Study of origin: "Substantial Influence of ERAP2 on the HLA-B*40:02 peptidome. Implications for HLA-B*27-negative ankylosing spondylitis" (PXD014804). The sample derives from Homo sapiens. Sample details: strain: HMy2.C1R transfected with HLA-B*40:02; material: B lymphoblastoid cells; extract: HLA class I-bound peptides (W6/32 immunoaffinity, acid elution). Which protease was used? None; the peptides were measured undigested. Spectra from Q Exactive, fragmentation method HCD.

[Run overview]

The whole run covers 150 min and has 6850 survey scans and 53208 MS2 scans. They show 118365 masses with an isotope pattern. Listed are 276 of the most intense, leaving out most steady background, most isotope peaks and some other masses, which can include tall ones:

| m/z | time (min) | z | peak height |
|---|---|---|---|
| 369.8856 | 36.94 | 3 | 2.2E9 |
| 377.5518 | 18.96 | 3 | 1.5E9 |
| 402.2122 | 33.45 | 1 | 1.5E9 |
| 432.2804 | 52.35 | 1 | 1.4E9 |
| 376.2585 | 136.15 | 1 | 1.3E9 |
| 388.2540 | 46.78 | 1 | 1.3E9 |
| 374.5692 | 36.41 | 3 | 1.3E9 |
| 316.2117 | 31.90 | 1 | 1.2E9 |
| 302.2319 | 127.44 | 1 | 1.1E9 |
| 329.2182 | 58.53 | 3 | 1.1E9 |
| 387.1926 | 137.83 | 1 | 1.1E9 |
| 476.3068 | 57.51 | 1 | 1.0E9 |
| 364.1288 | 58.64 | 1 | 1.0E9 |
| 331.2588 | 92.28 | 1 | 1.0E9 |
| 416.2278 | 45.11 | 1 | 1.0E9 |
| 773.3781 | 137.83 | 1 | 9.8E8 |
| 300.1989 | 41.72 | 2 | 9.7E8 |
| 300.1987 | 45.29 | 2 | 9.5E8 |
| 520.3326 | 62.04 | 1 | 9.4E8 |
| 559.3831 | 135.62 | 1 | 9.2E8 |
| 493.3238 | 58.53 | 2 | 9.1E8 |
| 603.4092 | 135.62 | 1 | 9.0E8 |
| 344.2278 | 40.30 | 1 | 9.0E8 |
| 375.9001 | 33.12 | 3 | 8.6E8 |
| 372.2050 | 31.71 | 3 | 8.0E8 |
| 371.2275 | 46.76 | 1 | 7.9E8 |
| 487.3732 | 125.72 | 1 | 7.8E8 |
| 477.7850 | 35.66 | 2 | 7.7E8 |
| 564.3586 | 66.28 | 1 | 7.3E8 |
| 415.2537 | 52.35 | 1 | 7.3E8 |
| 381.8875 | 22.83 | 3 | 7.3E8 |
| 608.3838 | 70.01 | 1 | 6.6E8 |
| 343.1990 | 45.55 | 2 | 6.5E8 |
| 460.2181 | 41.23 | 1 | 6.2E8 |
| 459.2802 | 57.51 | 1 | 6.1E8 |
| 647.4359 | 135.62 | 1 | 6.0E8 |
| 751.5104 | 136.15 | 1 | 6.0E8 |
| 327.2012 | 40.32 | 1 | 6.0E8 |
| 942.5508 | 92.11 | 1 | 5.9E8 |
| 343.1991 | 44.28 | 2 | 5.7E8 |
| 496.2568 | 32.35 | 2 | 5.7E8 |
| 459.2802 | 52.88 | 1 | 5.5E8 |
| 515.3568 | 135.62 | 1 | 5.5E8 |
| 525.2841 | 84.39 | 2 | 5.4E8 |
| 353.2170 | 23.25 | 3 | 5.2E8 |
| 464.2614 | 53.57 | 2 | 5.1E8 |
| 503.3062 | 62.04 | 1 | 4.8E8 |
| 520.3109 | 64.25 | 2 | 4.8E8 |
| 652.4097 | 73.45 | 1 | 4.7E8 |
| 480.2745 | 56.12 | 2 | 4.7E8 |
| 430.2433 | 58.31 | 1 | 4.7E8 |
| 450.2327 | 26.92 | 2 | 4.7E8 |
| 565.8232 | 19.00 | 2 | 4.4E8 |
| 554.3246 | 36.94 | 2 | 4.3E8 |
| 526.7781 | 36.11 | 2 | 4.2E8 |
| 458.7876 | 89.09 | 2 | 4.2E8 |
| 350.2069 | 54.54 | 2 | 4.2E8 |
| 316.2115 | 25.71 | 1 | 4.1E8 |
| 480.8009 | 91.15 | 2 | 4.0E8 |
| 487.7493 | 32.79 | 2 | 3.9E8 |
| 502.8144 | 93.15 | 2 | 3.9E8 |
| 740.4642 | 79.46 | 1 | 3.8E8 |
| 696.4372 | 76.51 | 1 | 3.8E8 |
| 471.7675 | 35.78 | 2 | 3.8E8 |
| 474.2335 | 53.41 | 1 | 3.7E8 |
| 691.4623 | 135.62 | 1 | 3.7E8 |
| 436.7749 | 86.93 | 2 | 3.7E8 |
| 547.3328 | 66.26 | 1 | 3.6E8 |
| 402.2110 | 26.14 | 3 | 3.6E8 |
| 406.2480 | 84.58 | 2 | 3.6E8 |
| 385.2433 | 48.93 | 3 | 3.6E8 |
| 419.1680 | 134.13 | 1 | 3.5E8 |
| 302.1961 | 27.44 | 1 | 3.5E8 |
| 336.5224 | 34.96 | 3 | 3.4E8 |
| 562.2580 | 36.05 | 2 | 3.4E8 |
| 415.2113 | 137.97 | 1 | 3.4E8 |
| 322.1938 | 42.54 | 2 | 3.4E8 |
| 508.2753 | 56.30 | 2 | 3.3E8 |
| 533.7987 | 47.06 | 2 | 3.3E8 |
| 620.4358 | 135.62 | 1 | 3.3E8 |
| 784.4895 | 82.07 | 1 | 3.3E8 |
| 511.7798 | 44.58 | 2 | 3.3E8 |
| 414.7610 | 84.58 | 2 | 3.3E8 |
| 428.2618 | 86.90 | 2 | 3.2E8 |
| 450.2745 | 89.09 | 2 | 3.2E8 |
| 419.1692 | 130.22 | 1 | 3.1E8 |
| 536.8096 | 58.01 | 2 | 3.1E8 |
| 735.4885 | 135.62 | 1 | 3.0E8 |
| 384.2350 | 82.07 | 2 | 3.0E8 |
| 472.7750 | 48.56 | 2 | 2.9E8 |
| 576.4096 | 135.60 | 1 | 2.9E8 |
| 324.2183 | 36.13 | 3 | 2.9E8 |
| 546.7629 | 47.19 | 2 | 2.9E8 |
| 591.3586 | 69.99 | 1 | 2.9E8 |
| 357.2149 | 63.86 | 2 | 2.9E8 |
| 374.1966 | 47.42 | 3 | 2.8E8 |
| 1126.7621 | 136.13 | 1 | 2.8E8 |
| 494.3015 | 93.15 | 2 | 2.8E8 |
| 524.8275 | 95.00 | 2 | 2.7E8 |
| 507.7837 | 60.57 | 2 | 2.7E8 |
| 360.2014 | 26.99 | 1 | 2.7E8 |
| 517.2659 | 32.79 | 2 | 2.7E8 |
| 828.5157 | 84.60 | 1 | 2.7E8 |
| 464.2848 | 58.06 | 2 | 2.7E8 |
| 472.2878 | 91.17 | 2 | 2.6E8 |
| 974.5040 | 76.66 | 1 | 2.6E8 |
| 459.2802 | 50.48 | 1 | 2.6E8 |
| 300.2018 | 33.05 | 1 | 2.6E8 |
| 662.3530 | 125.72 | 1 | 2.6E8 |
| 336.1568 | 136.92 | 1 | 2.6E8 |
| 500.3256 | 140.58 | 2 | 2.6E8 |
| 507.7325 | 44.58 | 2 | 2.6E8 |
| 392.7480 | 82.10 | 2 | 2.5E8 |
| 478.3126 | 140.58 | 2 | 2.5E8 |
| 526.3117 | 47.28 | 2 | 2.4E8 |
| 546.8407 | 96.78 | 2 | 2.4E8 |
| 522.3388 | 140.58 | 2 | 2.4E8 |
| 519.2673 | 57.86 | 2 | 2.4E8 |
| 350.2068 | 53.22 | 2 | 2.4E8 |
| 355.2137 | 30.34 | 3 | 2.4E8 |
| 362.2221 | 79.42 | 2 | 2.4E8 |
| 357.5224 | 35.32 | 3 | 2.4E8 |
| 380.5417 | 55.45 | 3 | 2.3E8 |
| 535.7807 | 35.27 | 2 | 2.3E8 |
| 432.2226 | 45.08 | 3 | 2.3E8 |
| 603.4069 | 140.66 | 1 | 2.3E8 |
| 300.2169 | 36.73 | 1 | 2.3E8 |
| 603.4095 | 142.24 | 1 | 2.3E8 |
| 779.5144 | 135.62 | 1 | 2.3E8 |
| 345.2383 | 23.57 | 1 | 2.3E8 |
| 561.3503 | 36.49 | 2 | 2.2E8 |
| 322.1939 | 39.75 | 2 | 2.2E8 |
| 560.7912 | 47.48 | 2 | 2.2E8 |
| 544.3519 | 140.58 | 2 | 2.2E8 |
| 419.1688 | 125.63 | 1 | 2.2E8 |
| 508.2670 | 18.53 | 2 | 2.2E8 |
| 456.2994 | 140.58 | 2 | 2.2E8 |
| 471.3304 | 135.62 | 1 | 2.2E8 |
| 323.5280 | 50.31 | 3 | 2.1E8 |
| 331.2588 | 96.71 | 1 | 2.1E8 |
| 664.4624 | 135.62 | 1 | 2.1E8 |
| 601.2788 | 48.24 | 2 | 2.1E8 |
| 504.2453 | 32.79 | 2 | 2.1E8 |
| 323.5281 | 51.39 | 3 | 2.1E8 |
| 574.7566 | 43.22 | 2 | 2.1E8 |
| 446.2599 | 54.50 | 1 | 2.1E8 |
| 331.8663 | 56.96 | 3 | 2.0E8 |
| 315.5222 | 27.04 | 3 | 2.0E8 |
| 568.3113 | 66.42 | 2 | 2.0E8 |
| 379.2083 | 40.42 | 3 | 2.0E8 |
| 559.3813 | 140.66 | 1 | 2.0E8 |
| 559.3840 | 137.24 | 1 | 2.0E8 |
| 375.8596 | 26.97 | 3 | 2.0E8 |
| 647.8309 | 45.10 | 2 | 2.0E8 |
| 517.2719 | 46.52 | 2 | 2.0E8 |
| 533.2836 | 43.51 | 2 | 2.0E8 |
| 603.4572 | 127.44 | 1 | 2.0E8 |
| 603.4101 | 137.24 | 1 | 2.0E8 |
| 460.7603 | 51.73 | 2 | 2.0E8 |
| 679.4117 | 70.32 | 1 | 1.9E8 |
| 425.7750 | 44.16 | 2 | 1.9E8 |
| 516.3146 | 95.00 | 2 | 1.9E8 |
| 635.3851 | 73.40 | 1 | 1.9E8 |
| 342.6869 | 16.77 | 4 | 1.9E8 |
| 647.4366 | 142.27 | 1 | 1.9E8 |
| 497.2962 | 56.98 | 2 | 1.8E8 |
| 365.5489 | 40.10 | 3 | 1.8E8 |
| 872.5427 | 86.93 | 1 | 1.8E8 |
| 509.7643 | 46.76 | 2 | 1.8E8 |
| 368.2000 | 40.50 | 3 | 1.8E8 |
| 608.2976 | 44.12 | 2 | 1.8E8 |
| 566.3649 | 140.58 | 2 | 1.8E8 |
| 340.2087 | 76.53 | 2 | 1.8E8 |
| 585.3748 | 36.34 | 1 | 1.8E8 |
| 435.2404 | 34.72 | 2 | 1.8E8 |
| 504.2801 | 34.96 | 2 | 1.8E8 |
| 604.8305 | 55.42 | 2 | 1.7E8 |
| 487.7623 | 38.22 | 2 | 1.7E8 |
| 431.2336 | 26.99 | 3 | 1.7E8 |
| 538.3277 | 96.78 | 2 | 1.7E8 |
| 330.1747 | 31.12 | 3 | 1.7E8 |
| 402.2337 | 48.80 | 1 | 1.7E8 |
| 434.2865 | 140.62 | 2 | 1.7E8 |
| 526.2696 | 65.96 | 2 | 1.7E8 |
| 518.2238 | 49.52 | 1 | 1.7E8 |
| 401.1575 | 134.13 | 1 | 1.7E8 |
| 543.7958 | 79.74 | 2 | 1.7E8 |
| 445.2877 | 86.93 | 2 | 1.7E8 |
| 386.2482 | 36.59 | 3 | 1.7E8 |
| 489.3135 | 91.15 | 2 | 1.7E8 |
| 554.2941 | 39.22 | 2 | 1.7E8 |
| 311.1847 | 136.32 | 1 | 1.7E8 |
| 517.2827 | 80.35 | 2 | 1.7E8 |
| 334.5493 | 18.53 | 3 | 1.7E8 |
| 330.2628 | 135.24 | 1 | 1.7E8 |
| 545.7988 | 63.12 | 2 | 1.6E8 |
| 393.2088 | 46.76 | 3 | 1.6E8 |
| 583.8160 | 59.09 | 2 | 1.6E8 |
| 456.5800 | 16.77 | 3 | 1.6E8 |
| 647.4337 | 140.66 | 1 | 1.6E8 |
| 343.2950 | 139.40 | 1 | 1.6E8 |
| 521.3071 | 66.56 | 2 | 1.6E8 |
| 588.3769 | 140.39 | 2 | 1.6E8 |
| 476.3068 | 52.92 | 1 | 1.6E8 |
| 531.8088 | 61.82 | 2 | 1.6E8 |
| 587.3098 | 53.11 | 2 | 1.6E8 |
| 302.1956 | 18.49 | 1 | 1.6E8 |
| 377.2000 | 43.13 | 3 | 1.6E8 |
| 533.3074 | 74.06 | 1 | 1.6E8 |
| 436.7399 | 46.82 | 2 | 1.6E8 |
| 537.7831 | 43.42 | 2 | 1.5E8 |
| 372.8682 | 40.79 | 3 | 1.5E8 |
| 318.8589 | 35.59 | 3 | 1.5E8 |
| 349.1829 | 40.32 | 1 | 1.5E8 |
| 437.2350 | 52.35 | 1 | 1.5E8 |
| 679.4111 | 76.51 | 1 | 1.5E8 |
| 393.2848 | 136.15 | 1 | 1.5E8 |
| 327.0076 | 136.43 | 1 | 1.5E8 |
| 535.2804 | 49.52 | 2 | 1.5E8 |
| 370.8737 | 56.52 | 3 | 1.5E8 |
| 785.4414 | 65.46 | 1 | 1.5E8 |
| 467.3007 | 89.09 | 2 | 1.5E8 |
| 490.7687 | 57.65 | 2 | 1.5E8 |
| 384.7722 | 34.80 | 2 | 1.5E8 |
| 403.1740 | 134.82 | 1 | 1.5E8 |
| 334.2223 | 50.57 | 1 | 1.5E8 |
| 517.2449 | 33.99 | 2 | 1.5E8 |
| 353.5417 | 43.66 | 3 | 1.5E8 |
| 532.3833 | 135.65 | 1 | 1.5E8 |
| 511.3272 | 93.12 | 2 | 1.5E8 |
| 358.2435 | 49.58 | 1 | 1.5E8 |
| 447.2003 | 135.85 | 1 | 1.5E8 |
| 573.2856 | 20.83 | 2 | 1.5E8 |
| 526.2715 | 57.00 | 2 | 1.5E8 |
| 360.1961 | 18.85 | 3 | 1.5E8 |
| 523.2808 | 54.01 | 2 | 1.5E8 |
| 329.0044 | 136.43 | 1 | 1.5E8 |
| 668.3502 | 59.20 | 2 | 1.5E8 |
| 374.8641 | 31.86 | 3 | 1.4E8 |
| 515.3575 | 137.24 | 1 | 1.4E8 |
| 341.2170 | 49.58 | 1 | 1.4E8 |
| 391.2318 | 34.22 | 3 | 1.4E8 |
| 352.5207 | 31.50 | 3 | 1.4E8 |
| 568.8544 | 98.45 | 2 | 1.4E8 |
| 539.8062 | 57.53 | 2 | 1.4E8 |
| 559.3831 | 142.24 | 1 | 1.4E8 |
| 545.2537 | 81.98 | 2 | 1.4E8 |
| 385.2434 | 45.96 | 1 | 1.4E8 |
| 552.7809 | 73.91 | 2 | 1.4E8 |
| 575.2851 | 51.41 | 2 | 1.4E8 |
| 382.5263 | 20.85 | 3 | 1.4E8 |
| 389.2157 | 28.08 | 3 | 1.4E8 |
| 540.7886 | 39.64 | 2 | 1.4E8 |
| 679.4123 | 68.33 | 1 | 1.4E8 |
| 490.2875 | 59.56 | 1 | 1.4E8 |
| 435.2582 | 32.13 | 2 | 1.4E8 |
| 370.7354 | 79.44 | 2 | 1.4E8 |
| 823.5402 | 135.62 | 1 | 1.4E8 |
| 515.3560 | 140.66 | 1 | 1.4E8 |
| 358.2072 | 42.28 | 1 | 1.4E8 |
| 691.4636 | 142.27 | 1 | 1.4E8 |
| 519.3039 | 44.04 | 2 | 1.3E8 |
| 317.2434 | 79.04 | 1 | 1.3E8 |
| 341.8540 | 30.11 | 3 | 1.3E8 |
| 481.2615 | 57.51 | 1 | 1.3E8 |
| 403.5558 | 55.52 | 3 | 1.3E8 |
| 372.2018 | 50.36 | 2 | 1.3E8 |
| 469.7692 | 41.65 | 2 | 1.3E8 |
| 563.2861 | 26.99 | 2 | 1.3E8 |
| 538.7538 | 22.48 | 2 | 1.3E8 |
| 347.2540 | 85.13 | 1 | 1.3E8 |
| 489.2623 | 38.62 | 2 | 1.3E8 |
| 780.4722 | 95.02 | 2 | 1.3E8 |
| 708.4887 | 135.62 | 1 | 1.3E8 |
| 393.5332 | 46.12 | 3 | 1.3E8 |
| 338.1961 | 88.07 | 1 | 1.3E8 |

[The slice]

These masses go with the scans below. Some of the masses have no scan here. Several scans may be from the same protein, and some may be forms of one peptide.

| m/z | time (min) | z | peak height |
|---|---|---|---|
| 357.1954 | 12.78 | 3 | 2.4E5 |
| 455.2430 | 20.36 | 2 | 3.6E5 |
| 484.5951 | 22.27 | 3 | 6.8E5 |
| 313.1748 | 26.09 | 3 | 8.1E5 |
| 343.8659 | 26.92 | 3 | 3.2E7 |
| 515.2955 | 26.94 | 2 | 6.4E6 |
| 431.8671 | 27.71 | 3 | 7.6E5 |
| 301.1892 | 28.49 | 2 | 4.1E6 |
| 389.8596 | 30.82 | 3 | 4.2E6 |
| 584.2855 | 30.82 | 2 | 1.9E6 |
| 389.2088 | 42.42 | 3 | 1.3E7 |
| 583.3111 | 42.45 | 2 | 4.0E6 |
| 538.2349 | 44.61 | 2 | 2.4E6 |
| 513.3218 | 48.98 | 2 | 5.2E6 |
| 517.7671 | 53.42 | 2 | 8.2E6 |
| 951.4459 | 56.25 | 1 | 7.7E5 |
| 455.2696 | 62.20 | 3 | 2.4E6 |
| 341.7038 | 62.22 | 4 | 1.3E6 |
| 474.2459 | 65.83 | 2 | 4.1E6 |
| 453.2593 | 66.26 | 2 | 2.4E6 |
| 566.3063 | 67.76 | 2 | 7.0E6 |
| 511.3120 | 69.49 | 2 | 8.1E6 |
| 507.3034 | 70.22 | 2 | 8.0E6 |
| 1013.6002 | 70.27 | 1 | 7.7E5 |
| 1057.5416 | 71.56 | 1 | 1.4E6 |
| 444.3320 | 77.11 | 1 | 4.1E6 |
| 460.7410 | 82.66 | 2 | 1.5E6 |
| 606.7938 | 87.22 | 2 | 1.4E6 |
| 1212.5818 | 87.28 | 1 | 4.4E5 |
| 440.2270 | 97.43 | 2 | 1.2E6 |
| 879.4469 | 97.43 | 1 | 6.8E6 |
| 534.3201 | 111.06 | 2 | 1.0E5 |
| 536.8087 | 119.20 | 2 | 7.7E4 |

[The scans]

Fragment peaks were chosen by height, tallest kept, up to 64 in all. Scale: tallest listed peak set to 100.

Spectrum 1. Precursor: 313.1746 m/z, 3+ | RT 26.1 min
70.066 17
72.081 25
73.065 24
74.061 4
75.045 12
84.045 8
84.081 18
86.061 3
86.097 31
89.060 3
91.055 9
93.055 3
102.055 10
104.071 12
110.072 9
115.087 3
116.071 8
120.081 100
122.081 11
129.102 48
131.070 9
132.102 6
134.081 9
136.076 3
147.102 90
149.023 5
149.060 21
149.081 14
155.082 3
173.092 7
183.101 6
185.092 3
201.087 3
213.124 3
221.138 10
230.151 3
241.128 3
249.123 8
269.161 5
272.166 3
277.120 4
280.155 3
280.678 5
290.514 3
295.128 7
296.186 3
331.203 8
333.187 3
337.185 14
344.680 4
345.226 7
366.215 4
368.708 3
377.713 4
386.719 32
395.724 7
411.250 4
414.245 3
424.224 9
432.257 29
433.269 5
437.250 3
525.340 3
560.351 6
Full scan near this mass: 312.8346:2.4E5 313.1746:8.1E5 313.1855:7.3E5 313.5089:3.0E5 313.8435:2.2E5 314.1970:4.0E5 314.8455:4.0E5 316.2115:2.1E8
Marked peaks: 345.226 [y3]; 432.257 [y4]; 560.351 [y5]; 280.678 [y5++]; 331.203 [y6++]; 221.138 [y6+++]; 395.724 [y7++]; 277.120 [b2]; 414.245 [y4-H2O]; 272.166 [y5-NH3++]; 386.719 [y7-H2O++]; 249.123 [a2]; 72.081 [immonium V]; 74.061 [immonium T]; 84.045 [immonium E-H2O]; 84.081 [immonium K-NH3]; 102.055 [immonium E]; 120.081 [immonium F]
Putative peptide: FETKSARV
Reliability: 99%

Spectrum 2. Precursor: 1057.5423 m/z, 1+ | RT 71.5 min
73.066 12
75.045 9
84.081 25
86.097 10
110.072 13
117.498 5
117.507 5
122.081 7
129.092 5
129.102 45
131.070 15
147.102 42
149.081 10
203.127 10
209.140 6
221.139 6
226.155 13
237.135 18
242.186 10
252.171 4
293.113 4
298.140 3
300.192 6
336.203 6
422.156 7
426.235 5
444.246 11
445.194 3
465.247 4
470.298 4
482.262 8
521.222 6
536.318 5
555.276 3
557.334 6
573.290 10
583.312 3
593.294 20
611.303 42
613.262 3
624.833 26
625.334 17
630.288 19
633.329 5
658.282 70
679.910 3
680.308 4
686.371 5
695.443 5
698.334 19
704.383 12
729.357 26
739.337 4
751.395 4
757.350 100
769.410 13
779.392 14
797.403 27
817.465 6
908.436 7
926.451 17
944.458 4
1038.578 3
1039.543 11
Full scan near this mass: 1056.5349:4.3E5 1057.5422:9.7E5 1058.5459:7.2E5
Marked peaks: 704.383 [y6]; 817.465 [y7]; 482.262 [b4]; 611.303 [b5]; 698.334 [b6]; 797.403 [b7]; 926.451 [b8]; 686.371 [y6-H2O]; 593.294 [b5-H2O]; 779.392 [b7-H2O]; 908.436 [b8-H2O]; 583.312 [a5]; 769.410 [a7]; 444.246 [internal KESV]; 445.194 [internal ESVE]; 84.081 [immonium K-NH3]; 86.097 [immonium L/I]
Putative peptide: [Gln->pyro-Glu]-QEIKESVEL
Reliability: 99%
Probable co-eluting peptide: YEEVHVPAL [z=1] - 293.113 [b2]; 300.192 [y3]; 422.156 [b3]; 521.222 [b4]; 536.318 [y5]; 658.282 [b5]; 757.350 [b6]

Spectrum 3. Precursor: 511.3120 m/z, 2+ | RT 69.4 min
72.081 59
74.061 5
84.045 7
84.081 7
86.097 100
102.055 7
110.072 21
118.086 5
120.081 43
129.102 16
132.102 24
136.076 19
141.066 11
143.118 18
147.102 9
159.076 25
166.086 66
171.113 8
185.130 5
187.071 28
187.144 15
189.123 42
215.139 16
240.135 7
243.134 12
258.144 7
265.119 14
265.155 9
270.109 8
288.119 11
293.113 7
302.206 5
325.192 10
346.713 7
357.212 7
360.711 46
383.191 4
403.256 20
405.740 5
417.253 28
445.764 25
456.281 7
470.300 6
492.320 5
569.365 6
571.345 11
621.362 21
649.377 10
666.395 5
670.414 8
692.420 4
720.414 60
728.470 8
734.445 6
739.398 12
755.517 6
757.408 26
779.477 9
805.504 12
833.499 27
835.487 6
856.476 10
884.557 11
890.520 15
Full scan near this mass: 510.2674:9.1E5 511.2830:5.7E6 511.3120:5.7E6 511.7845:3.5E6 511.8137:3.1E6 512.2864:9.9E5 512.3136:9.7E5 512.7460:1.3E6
Marked peaks: 132.102 [y1]; 189.123 [y2]; 302.206 [y3]; 755.517 [y7]; 884.557 [y8]; 649.377 [b5]; 325.192 [b5++]; 720.414 [b6]; 360.711 [b6++]; 833.499 [b7]; 417.253 [b7++]; 890.520 [b8]; 445.764 [b8++]; 171.113 [y2-H2O]; 692.420 [a6]; 805.504 [a7]; 84.045 [immonium E-H2O]; 86.097 [immonium L/I]; 102.055 [immonium E]; 110.072 [immonium H]
Putative peptide: HERILAIGL
Reliability: 99%
Probable co-eluting peptide: GETIEKVVF [z=2] - 166.086 [y1]; 187.071 [b2]; 265.155 [y2]; 288.119 [b3]; 492.320 [y4]; 621.362 [y5]; 734.445 [y6]; 757.408 [b7]; 835.487 [y7]; 856.476 [b8]

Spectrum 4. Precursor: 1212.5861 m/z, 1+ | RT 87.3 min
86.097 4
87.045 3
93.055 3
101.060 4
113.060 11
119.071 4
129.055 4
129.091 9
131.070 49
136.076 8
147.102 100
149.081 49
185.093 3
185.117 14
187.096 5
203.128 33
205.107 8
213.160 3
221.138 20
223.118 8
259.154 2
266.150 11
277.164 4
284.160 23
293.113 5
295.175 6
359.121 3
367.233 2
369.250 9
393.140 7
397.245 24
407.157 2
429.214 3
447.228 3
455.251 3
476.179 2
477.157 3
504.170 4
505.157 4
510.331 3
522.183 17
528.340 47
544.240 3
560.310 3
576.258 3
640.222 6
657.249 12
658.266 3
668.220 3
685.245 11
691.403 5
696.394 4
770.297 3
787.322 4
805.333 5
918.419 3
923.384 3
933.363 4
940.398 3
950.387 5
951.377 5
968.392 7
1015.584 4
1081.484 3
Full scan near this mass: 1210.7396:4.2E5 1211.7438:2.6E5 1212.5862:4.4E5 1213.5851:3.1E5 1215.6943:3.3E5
Marked peaks: 528.340 [y5]; 691.403 [y6]; 293.113 [b2]; 407.157 [b3]; 522.183 [b4]; 685.245 [b5]; 968.392 [b8]; 1081.484 [b9]; 510.331 [y5-H2O]; 668.220 [b5-NH3]; 950.387 [b8-H2O]; 951.377 [b8-NH3]; 657.249 [a5]; 86.097 [immonium L/I]; 136.076 [immonium Y]
Putative peptide: YENDYPSVIL
Reliability: 90%

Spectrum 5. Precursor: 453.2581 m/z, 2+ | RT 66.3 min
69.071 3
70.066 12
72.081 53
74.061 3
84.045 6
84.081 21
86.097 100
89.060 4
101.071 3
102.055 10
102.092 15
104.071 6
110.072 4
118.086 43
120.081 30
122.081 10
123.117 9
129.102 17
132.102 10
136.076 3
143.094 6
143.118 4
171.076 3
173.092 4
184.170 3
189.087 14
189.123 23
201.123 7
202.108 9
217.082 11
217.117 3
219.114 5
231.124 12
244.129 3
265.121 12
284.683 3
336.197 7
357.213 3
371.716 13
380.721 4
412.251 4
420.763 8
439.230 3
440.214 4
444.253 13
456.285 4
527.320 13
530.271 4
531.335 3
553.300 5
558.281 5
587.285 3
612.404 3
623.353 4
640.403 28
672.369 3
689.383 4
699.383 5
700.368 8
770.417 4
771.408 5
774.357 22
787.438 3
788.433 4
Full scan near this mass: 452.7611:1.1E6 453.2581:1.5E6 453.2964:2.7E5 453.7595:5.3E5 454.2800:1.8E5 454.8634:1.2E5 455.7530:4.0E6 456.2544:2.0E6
Marked peaks: 118.086 [y1]; 189.123 [y2]; 336.197 [y3]; 788.433 [b7]; 380.721 [y7-NH3++]; 439.230 [b4-H2O]; 440.214 [b4-NH3]; 553.300 [b5-NH3]; 699.383 [b6-H2O]; 700.368 [b6-NH3]; 770.417 [b7-H2O]; 771.408 [b7-NH3]; 101.071 [a1]; 444.253 [parent-H2O++]; 219.114 [internal FA]; 72.081 [immonium V]; 84.045 [immonium E-H2O]; 84.081 [immonium K-NH3]; 86.097 [immonium L/I]; 102.055 [immonium E]; 120.081 [immonium F]
Putative peptide: QEKALFAV
Reliability: 90%

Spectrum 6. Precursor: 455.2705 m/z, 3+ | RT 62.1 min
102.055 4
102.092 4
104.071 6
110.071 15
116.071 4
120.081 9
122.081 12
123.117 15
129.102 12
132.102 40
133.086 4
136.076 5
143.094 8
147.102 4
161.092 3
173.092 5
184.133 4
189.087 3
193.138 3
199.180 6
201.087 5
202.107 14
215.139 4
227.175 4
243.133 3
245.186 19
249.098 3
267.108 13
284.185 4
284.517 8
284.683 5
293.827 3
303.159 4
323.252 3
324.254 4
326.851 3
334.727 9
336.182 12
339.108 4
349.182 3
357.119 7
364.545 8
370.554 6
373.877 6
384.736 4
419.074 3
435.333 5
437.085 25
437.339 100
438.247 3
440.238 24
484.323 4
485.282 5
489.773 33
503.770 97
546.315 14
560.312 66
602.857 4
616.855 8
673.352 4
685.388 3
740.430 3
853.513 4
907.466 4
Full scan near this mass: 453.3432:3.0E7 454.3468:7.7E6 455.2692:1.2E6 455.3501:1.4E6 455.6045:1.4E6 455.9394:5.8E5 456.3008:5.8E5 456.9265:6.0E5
Marked peaks: 132.102 [y1]; 245.186 [y2]; 267.108 [b2]; 673.352 [b5]; 907.466 [b7]; 503.770 [b8++]; 560.312 [b9++]; 616.855 [b10++]; 227.175 [y2-H2O]; 249.098 [b2-H2O]; 102.055 [immonium E]; 110.071 [immonium H]
Putative peptide: HEHRLPHVLLL
Reliability: 99%

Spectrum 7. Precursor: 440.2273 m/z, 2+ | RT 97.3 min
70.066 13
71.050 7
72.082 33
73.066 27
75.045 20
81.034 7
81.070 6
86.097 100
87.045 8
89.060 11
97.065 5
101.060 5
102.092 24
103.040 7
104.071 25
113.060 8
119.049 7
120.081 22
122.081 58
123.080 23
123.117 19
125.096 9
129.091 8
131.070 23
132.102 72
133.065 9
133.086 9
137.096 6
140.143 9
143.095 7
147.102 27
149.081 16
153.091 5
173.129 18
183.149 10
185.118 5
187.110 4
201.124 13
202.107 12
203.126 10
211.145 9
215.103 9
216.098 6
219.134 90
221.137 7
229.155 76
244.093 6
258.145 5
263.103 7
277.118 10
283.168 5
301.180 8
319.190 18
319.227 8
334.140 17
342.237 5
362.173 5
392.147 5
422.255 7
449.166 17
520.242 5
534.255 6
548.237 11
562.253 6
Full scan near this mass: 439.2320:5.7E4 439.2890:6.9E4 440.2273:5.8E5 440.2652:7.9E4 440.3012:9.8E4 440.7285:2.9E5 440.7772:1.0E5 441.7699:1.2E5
Marked peaks: 132.102 [y1]; 219.134 [y2]; 215.103 [b2]; 362.173 [b3]; 548.237 [b5]; 201.124 [y2-H2O]; 187.110 [a2]; 520.242 [a5]; 258.145 [internal GIS]; 334.140 [internal FEG]; 392.147 [internal DFE]; 449.166 [internal DFEG]; 72.082 [immonium V]; 86.097 [immonium L/I]; 120.081 [immonium F]
Putative peptide: VDFEGISL
Reliability: 90%

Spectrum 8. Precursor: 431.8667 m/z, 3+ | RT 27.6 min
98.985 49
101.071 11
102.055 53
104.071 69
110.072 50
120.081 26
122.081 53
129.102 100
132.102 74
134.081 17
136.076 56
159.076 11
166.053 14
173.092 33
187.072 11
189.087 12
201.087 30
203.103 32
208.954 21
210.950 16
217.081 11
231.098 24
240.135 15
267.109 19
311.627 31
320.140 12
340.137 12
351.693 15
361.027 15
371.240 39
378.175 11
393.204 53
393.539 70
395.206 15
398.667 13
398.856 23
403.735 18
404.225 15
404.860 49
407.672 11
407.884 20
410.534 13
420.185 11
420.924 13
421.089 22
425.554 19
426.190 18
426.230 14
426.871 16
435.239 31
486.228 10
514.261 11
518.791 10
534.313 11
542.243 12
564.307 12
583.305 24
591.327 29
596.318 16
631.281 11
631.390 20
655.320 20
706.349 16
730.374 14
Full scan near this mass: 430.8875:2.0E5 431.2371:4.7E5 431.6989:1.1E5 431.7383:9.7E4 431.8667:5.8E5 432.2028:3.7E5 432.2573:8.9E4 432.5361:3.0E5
Marked peaks: 132.102 [y1]; 435.239 [y3]; 655.320 [y5]; 395.206 [b3]; 320.140 [b5++]; 371.240 [y3-CH4SO]; 591.327 [y5-CH4SO]; 706.349 [y6-CH4SO]; 240.135 [b2-H2O]; 378.175 [b3-NH3]; 311.627 [b5-NH3++]; 340.137 [b6-NH3++]; 410.534 [parent-CH4SO+++]; 426.190 [parent-NH3+++]; 102.055 [immonium E]; 110.072 [immonium H]; 136.076 [immonium Y]
Putative peptide: KEHEDGYM[Oxidation]RL
Reliability: 90%

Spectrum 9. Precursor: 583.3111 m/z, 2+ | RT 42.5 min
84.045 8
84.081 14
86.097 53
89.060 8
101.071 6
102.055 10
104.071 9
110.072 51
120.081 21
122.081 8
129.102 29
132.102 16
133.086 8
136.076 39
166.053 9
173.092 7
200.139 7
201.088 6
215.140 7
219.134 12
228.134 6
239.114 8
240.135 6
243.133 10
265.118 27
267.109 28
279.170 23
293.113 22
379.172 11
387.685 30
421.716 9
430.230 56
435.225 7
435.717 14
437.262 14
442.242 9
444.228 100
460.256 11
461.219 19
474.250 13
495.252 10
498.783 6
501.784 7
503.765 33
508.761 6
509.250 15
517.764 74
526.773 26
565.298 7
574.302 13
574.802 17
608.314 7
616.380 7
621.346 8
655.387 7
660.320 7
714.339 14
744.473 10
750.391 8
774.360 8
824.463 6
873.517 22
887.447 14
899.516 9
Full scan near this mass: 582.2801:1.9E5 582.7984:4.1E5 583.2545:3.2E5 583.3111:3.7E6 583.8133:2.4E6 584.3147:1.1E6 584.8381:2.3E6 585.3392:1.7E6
Marked peaks: 132.102 [y1]; 279.170 [y2]; 899.516 [y7]; 267.109 [b2]; 660.320 [b5]; 774.360 [b6]; 387.685 [b6++]; 887.447 [b7]; 444.228 [b7++]; 517.764 [b8++]; 379.172 [b6-NH3++]; 435.225 [b7-H2O++]; 435.717 [b7-NH3++]; 508.761 [b8-H2O++]; 509.250 [b8-NH3++]; 239.114 [a2]; 574.302 [parent-H2O++]; 200.139 [internal NI-CO]; 228.134 [internal NI]; 84.045 [immonium E-H2O]; 84.081 [immonium K-NH3]; 86.097 [immonium L/I]; 101.071 [immonium Q]; 102.055 [immonium E]; 110.072 [immonium H]; 120.081 [immonium F]; 574.802 [parent-H2O++ M+1]
Putative peptide: HEKQHNIFL
Reliability: 99%

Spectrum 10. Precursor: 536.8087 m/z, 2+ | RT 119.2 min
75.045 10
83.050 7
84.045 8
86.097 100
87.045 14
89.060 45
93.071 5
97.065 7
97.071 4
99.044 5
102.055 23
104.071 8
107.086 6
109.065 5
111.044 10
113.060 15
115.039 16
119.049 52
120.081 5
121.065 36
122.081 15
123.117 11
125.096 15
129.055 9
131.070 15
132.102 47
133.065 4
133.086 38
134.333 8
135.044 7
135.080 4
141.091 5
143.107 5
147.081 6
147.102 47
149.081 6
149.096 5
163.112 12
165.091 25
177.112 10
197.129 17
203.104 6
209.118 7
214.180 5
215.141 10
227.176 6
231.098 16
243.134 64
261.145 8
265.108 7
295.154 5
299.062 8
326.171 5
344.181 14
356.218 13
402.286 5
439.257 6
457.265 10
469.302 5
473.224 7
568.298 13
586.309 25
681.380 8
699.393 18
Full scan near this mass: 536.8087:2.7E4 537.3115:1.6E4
Marked peaks: 132.102 [y1]; 261.145 [y2]; 231.098 [b2]; 344.181 [b3]; 457.265 [b4]; 586.309 [b5]; 699.393 [b6]; 243.134 [y2-H2O]; 356.218 [y3-H2O]; 469.302 [y4-H2O]; 326.171 [b3-H2O]; 439.257 [b4-H2O]; 568.298 [b5-H2O]; 681.380 [b6-H2O]; 203.104 [a2]; 84.045 [immonium E-H2O]; 86.097 [immonium L/I]; 102.055 [immonium E]
Putative peptide: TEILEILEI
Reliability: 99%

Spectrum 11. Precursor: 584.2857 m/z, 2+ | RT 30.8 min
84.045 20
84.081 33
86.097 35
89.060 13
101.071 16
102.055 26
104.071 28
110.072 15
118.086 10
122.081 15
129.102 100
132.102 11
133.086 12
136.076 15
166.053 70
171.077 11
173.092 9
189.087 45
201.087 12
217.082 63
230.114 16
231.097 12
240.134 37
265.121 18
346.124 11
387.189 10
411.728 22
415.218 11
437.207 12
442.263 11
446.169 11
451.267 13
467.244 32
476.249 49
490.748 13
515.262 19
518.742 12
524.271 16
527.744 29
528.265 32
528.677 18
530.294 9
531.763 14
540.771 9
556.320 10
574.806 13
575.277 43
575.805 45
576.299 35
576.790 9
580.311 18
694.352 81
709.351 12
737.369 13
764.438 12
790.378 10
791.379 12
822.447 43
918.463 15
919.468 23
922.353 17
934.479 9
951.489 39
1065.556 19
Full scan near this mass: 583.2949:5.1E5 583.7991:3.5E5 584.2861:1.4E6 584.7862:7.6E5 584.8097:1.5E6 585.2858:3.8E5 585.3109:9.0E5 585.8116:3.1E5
Marked peaks: 132.102 [y1]; 451.267 [y3]; 580.311 [y4]; 694.352 [y5]; 822.447 [y6]; 411.728 [y6++]; 951.489 [y7]; 476.249 [y7++]; 540.771 [y8++]; 217.082 [b2]; 346.124 [b3]; 437.207 [b7++]; 518.742 [b8++]; 467.244 [y7-H2O++]; 531.763 [y8-H2O++]; 189.087 [a2]; 575.277 [parent-H2O++]; 387.189 [internal EEK]; 84.045 [immonium E-H2O]; 84.081 [immonium K-NH3]; 86.097 [immonium L/I]; 102.055 [immonium E]; 136.076 [immonium Y]
Putative peptide: SEEKNERYL
Reliability: 99%

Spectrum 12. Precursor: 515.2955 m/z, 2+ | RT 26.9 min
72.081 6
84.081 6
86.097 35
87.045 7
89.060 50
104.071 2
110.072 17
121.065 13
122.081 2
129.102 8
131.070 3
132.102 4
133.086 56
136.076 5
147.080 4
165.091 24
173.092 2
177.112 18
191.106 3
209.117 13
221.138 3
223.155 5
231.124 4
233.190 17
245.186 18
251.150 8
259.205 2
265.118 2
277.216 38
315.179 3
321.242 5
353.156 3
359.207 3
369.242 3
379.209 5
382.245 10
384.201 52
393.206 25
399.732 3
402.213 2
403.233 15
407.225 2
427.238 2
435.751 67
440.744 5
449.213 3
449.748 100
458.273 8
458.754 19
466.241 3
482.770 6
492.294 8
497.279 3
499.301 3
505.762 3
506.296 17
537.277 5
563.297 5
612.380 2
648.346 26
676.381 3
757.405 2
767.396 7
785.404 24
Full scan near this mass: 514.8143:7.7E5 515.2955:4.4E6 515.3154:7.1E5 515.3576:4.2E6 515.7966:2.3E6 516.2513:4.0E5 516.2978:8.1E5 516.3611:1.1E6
Marked peaks: 132.102 [y1]; 245.186 [y2]; 382.245 [y3]; 369.242 [y6++]; 449.213 [b3]; 648.346 [b5]; 785.404 [b6]; 393.206 [b6++]; 449.748 [b7++]; 767.396 [b6-H2O]; 384.201 [b6-H2O++]; 440.744 [b7-H2O++]; 265.118 [a2]; 757.405 [a6]; 223.155 [internal HI-CO]; 251.150 [internal HI]; 84.081 [immonium K-NH3]; 86.097 [immonium L/I]; 110.072 [immonium H]; 136.076 [immonium Y]
Putative peptide: YERAKHIL
Reliability: 99%

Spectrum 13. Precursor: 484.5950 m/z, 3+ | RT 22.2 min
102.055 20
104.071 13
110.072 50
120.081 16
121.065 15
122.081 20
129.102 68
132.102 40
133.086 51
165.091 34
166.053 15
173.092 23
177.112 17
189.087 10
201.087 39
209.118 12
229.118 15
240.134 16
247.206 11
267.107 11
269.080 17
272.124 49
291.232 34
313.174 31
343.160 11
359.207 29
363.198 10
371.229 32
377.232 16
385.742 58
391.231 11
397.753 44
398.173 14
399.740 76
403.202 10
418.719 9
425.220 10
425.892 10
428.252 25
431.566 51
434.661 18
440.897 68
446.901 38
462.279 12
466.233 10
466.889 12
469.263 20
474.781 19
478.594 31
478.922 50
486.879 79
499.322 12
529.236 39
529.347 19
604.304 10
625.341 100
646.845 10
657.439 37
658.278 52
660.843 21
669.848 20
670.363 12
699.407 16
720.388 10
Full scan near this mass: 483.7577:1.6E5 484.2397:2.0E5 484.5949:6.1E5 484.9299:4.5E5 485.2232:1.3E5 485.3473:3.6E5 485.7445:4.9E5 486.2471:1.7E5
Marked peaks: 132.102 [y1]; 529.347 [y4]; 657.439 [y5]; 397.753 [y6++]; 462.279 [y7++]; 529.236 [b4]; 658.278 [b5]; 398.173 [b6++]; 604.304 [b9++]; 660.843 [b10++]; 478.594 [parent-H2O+++]; 478.922 [parent-NH3+++]; 102.055 [immonium E]; 110.072 [immonium H]
Putative peptide: RENEEHKRQLL
Reliability: 99%

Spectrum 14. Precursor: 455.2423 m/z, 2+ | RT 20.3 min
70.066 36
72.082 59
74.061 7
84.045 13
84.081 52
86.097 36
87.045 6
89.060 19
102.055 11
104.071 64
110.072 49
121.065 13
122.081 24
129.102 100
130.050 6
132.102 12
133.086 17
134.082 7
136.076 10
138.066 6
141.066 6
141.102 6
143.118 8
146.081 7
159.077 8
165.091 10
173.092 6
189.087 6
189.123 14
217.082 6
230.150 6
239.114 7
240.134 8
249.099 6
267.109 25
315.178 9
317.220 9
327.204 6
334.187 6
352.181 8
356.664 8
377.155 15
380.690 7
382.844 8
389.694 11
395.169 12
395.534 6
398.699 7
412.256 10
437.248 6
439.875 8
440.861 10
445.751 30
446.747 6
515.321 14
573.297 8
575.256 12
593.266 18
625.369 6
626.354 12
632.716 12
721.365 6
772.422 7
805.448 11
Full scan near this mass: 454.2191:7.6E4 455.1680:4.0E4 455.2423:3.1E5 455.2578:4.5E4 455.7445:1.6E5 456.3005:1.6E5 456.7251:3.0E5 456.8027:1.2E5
Marked peaks: 132.102 [y1]; 189.123 [y2]; 317.220 [y3]; 515.321 [y5]; 772.422 [y7]; 267.109 [b2]; 395.169 [b3]; 593.266 [b5]; 721.365 [b6]; 389.694 [b7++]; 625.369 [y6-H2O]; 626.354 [y6-NH3]; 249.099 [b2-H2O]; 377.155 [b3-H2O]; 575.256 [b5-H2O]; 352.181 [b6-H2O++]; 380.690 [b7-H2O++]; 239.114 [a2]; 327.204 [internal PTK]; 70.066 [immonium P]; 74.061 [immonium T]; 84.045 [immonium E-H2O]; 84.081 [immonium K-NH3]; 86.097 [immonium L/I]; 102.055 [immonium E]; 110.072 [immonium H]
Putative peptide: HEQPTKGL
Reliability: 99%

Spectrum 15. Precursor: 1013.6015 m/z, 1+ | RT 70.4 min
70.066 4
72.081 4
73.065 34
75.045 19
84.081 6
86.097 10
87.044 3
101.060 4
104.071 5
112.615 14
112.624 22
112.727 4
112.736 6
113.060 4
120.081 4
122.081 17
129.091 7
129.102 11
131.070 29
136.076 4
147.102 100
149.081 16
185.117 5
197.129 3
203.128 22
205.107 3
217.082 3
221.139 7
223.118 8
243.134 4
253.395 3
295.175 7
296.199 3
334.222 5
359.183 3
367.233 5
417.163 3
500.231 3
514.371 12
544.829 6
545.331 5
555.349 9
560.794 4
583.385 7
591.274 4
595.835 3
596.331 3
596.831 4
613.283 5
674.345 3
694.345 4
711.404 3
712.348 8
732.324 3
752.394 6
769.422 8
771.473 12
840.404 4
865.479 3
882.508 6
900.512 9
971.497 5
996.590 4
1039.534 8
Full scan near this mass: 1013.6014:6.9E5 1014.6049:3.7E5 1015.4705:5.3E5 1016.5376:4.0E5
Marked peaks: 514.371 [y4]; 771.473 [y6]; 900.512 [y7]; 243.134 [b2]; 500.231 [b4]; 769.422 [b6]; 882.508 [b7]; 752.394 [b6-NH3]; 865.479 [b7-NH3]; 86.097 [immonium L/I]
Putative peptide: IEQEIRIL
Reliability: 85%
Competing matches: other - 15%

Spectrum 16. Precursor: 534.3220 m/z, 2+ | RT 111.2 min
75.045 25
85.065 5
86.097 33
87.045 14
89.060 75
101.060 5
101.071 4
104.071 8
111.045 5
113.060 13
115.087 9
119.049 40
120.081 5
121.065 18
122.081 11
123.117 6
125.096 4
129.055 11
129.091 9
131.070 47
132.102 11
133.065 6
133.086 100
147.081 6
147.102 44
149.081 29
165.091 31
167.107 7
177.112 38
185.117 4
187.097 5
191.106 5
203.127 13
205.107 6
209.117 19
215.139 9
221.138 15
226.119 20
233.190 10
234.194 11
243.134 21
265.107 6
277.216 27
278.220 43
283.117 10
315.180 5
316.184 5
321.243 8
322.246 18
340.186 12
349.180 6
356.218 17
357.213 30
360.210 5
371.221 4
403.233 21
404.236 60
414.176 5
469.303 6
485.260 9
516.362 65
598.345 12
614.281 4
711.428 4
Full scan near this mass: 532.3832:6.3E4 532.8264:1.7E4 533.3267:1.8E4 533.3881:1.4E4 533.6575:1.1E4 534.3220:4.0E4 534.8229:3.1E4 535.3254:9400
Marked peaks: 132.102 [y1]; 357.213 [y3]; 243.134 [b2]; 356.218 [b3]; 469.303 [b4]; 598.345 [b5]; 711.428 [b6]; 340.186 [y3-NH3]; 215.139 [a2]; 86.097 [immonium L/I]; 101.071 [immonium Q]
Putative peptide: LEILEIPQL
Reliability: 90%

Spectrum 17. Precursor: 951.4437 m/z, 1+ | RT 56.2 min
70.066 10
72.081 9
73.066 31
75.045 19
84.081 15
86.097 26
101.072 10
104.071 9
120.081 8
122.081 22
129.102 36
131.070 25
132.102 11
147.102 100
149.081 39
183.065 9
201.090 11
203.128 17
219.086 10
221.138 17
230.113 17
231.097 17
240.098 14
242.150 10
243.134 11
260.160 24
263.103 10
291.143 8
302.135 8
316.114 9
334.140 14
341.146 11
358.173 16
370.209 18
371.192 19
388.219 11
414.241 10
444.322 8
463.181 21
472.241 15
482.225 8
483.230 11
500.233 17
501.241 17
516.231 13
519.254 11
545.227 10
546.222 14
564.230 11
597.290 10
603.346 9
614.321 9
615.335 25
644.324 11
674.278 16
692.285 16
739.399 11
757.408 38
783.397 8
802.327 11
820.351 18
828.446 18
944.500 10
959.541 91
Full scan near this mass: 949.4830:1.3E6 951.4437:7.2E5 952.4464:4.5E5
Marked peaks: 132.102 [y1]; 260.160 [y2]; 388.219 [y3]; 263.103 [b2]; 334.140 [b3]; 463.181 [b4]; 564.230 [b5]; 692.285 [b6]; 820.351 [b7]; 242.150 [y2-H2O]; 370.209 [y3-H2O]; 472.241 [y4-NH3]; 546.222 [b5-H2O]; 674.278 [b6-H2O]; 302.135 [internal AET]; 316.114 [internal DAE]; 358.173 [internal TQQ]; 86.097 [immonium L/I]; 101.072 [immonium Q]; 120.081 [immonium F]
Putative peptide: FDAETQQL
Reliability: 99%

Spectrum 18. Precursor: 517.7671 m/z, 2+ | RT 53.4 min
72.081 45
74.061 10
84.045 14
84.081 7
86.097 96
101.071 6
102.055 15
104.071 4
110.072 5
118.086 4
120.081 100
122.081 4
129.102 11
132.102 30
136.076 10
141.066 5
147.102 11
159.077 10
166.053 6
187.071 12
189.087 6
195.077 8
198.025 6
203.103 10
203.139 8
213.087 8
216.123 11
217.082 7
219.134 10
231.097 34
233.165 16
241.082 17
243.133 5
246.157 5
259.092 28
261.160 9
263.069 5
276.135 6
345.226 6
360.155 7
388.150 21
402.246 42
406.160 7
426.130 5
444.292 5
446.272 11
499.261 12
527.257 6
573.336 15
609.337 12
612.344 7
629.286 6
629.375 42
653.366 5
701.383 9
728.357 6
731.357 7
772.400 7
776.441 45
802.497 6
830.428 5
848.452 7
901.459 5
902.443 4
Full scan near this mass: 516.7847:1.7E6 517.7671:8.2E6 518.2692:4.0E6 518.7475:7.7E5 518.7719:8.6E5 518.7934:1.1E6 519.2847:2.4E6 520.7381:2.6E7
Marked peaks: 118.086 [y1]; 345.226 [y3]; 402.246 [y4]; 629.375 [y6]; 776.441 [y7]; 259.092 [b2]; 406.160 [b3]; 499.261 [y5-NH3]; 612.344 [y6-NH3]; 241.082 [b2-H2O]; 388.150 [b3-H2O]; 102.055 [a1]; 231.097 [a2]; 233.165 [internal FL-CO]; 261.160 [internal FL]; 72.081 [immonium V]; 84.045 [immonium E-H2O]; 86.097 [immonium L/I]; 120.081 [immonium F]
Putative peptide: EEFLNGRAV
Reliability: 99%

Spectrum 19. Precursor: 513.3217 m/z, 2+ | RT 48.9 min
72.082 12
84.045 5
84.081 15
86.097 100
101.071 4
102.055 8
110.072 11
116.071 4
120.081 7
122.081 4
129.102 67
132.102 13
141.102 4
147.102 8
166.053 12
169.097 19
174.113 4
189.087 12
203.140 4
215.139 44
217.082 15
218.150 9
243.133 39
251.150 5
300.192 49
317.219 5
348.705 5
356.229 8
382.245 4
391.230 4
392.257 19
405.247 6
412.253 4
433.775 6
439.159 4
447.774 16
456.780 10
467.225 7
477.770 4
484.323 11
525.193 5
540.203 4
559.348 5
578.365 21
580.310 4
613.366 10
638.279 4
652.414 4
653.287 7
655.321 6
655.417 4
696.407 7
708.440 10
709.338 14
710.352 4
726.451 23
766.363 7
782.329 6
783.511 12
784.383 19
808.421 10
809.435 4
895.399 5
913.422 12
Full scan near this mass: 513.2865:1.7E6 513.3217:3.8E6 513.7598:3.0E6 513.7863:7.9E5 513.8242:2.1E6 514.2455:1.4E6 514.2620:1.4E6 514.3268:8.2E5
Marked peaks: 132.102 [y1]; 203.140 [y2]; 300.192 [y3]; 655.417 [y6]; 783.511 [y7]; 392.257 [y7++]; 456.780 [y8++]; 243.133 [b2]; 613.366 [b5]; 726.451 [b6]; 412.253 [b7++]; 447.774 [b8++]; 708.440 [b6-H2O]; 215.139 [a2]; 141.102 [internal PA-CO]; 169.097 [internal PA]; 356.229 [internal NKI]; 484.323 [internal KNKI]; 84.045 [immonium E-H2O]; 84.081 [immonium K-NH3]; 86.097 [immonium L/I]; 102.055 [immonium E]
Putative peptide: LEKNKIPAL
Reliability: 99%

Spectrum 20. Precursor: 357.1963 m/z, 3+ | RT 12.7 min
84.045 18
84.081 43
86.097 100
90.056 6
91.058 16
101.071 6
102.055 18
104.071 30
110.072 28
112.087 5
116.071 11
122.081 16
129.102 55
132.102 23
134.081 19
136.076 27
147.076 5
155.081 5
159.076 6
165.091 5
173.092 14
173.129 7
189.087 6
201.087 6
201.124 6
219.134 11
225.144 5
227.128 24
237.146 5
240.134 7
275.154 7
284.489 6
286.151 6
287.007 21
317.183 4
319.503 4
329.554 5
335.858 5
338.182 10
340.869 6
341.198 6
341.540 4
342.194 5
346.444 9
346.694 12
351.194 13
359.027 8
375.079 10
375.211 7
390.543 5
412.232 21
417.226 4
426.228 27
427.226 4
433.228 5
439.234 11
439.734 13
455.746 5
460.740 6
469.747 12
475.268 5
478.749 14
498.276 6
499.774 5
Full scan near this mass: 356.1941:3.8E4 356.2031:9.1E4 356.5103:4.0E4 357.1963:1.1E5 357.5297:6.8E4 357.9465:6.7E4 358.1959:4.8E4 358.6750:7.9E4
Marked peaks: 132.102 [y1]; 219.134 [y2]; 427.226 [y4]; 499.774 [y9++]; 201.087 [b2]; 426.228 [b8++]; 469.747 [b9++]; 201.124 [y2-H2O]; 338.182 [y3-H2O]; 417.226 [b8-H2O++]; 460.740 [b9-H2O++]; 173.092 [a2]; 351.194 [parent-H2O+++]; 84.045 [immonium E-H2O]; 84.081 [immonium K-NH3]; 86.097 [immonium L/I]; 102.055 [immonium E]; 110.072 [immonium H]; 112.087 [immonium R-NH3]
Putative peptide: AERKASAHSI
Reliability: 99%

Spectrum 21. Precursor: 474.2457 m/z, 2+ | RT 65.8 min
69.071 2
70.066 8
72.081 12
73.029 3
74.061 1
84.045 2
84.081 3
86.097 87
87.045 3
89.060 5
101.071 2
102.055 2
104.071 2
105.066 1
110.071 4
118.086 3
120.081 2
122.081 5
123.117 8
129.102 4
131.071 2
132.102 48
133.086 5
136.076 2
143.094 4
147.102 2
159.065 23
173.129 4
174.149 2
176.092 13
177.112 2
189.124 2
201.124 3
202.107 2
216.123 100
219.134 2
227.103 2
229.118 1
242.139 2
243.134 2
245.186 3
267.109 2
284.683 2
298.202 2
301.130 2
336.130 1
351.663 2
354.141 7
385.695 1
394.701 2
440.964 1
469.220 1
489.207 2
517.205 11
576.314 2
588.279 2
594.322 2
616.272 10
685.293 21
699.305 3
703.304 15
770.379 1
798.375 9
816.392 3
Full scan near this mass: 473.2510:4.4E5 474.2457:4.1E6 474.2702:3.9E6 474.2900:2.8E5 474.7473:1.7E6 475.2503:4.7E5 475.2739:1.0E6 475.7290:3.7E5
Marked peaks: 132.102 [y1]; 245.186 [y2]; 354.141 [b3]; 517.205 [b4]; 616.272 [b5]; 703.304 [b6]; 816.392 [b7]; 336.130 [b3-H2O]; 685.293 [b6-H2O]; 798.375 [b7-H2O]; 489.207 [a4]; 588.279 [a5]; 173.129 [internal SI-CO]; 201.124 [internal SI]; 267.109 [internal EH]; 301.130 [internal HY]; 72.081 [immonium V]; 84.045 [immonium E-H2O]; 86.097 [immonium L/I]; 102.055 [immonium E]; 110.071 [immonium H]; 136.076 [immonium Y]
Putative peptide: SEHYVSIL
Reliability: 98%

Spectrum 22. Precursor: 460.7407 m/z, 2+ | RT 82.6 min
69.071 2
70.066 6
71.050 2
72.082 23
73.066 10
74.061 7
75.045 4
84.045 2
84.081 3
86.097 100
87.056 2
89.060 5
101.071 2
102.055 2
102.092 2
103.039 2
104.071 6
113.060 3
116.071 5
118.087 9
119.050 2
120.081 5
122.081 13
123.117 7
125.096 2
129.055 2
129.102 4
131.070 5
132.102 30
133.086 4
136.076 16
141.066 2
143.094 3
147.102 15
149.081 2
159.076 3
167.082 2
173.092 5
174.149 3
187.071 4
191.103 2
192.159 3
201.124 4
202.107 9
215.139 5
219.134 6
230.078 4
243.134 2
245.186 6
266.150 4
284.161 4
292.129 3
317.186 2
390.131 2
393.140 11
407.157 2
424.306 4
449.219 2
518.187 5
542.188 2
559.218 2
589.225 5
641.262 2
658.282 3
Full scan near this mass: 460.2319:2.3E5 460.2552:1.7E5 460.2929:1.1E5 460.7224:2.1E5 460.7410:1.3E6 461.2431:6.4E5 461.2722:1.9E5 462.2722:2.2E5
Marked peaks: 132.102 [y1]; 245.186 [y2]; 230.078 [b2]; 393.140 [b3]; 559.218 [b5-H2O]; 658.282 [b6-H2O]; 87.056 [a1]; 266.150 [internal PSV-H2O]; 284.161 [internal PSV]; 70.066 [immonium P]; 72.082 [immonium V]; 86.097 [immonium L/I]; 136.076 [immonium Y]
Putative peptide: NDYPSVIL
Reliability: 80%
Competing matches: other - 20%

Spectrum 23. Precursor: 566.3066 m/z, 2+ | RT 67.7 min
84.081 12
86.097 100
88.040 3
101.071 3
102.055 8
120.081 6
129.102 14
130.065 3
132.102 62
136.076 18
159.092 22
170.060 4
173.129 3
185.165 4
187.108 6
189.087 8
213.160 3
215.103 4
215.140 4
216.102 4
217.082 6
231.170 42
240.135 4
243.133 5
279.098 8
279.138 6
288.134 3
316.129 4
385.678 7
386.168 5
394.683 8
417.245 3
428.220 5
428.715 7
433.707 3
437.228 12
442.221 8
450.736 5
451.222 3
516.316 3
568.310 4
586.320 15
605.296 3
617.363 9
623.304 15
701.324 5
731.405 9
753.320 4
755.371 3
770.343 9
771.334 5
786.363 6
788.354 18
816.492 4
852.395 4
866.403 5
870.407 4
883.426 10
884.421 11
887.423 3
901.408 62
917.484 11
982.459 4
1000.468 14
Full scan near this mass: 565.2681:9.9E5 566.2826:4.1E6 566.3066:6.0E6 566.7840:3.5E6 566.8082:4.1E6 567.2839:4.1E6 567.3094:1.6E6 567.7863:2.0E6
Marked peaks: 132.102 [y1]; 231.170 [y2]; 816.492 [y7]; 316.129 [b2]; 701.324 [b5]; 788.354 [b6]; 394.683 [b6++]; 451.222 [b7++]; 213.160 [y2-H2O]; 770.343 [b6-H2O]; 771.334 [b6-NH3]; 385.678 [b6-H2O++]; 386.168 [b6-NH3++]; 883.426 [b7-H2O]; 884.421 [b7-NH3]; 442.221 [b7-H2O++]; 288.134 [a2]; 189.087 [internal ES-CO]; 217.082 [internal ES]; 84.081 [immonium K-NH3]; 86.097 [immonium L/I]; 101.071 [immonium Q]; 102.055 [immonium E]; 159.092 [immonium W]
Putative peptide: WEKQESIVL
Reliability: 99%

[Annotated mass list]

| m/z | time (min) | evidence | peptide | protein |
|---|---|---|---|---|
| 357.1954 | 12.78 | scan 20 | AERKASAHSI | KIF11 |
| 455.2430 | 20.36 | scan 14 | HEQPTKGL | TNIK |
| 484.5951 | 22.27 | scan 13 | RENEEHKRQLL | TNIK |
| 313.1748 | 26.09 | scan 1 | FETKSARV | COPA |
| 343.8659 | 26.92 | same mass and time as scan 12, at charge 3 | YERAKHIL | YME1L1 |
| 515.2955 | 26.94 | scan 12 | YERAKHIL | YME1L1 |
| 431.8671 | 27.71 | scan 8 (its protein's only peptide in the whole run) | KEHEDGYM[Oxidation]RL | HINFP (rests on one peptide) |
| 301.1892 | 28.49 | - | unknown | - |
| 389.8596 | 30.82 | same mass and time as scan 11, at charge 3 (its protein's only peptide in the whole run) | SEEKNERYL | ARHGEF7 (rests on one peptide) |
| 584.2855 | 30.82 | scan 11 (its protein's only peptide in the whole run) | SEEKNERYL | ARHGEF7 (rests on one peptide) |
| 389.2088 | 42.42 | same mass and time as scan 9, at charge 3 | HEKQHNIFL | KIF11 |
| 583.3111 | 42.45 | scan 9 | HEKQHNIFL | KIF11 |
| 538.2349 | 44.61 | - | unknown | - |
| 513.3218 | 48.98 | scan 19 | LEKNKIPAL | NCAPD3 |
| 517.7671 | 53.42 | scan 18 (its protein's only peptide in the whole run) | EEFLNGRAV | MGRN1 (rests on one peptide) |
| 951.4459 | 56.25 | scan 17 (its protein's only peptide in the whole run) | FDAETQQL | MIF4GD (rests on one peptide) |
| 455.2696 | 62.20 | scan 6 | HEHRLPHVLLL | NUDT21 |
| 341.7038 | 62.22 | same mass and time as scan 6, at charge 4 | HEHRLPHVLLL | NUDT21 |
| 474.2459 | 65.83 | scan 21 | SEHYVSIL | PSMC1 |
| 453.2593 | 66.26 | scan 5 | QEKALFAV | NUDT21 |
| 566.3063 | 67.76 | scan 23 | WEKQESIVL | SMARCAD1 |
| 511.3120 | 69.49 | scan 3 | HERILAIGL | IQGAP1 |
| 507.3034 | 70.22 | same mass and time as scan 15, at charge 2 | IEQEIRIL | YME1L1 |
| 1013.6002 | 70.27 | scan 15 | IEQEIRIL | YME1L1 |
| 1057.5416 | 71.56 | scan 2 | [Gln->pyro-Glu]-QEIKESVEL | PSMC1 |
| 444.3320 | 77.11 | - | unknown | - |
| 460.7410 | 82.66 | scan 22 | NDYPSVIL (uncertain) | ETS1, if the peptide is right |
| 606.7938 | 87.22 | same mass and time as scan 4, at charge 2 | YENDYPSVIL | ETS1 |
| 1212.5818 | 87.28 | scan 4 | YENDYPSVIL | ETS1 |
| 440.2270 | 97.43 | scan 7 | VDFEGISL | KMT2A |
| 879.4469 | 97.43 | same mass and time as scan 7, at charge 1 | VDFEGISL | KMT2A |
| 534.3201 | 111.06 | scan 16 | LEILEIPQL | COG8 |
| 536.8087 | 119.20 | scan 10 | TEILEILEI | COG8 |

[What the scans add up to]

- Scans 2 and 21: 2 peptides of 26S proteasome regulatory subunit 4 (PSMC1, P62191). These scans cover residues 129-136 and 195-203 of its 440 residues.
- Scans 5 and 6: 2 peptides of Cleavage and polyadenylation specificity factor subunit 5 (NUDT21, O43809). These scans cover residues 87-97 and 180-187 of its 227 residues.
- Scans 9 and 20: 2 peptides of Kinesin-like protein KIF11 (KIF11, P52732). These scans cover residues 31-40 and 873-881 of its 1056 residues.
- Scans 10 and 16: 2 peptides of Conserved oligomeric Golgi complex subunit 8 (COG8, Q96MW5). These scans cover residues 150-161 of its 612 residues.
- Scans 12 and 15: 2 peptides of ATP-dependent zinc metalloprotease YME1L1 (YME1L1, Q96TA2). These scans cover residues 717-724 and 729-736 of its 773 residues.
- Scans 13 and 14: 2 peptides of TRAF2 and NCK-interacting protein kinase (TNIK, Q9UKE5). These scans cover residues 378-388 and 612-619 of its 1360 residues.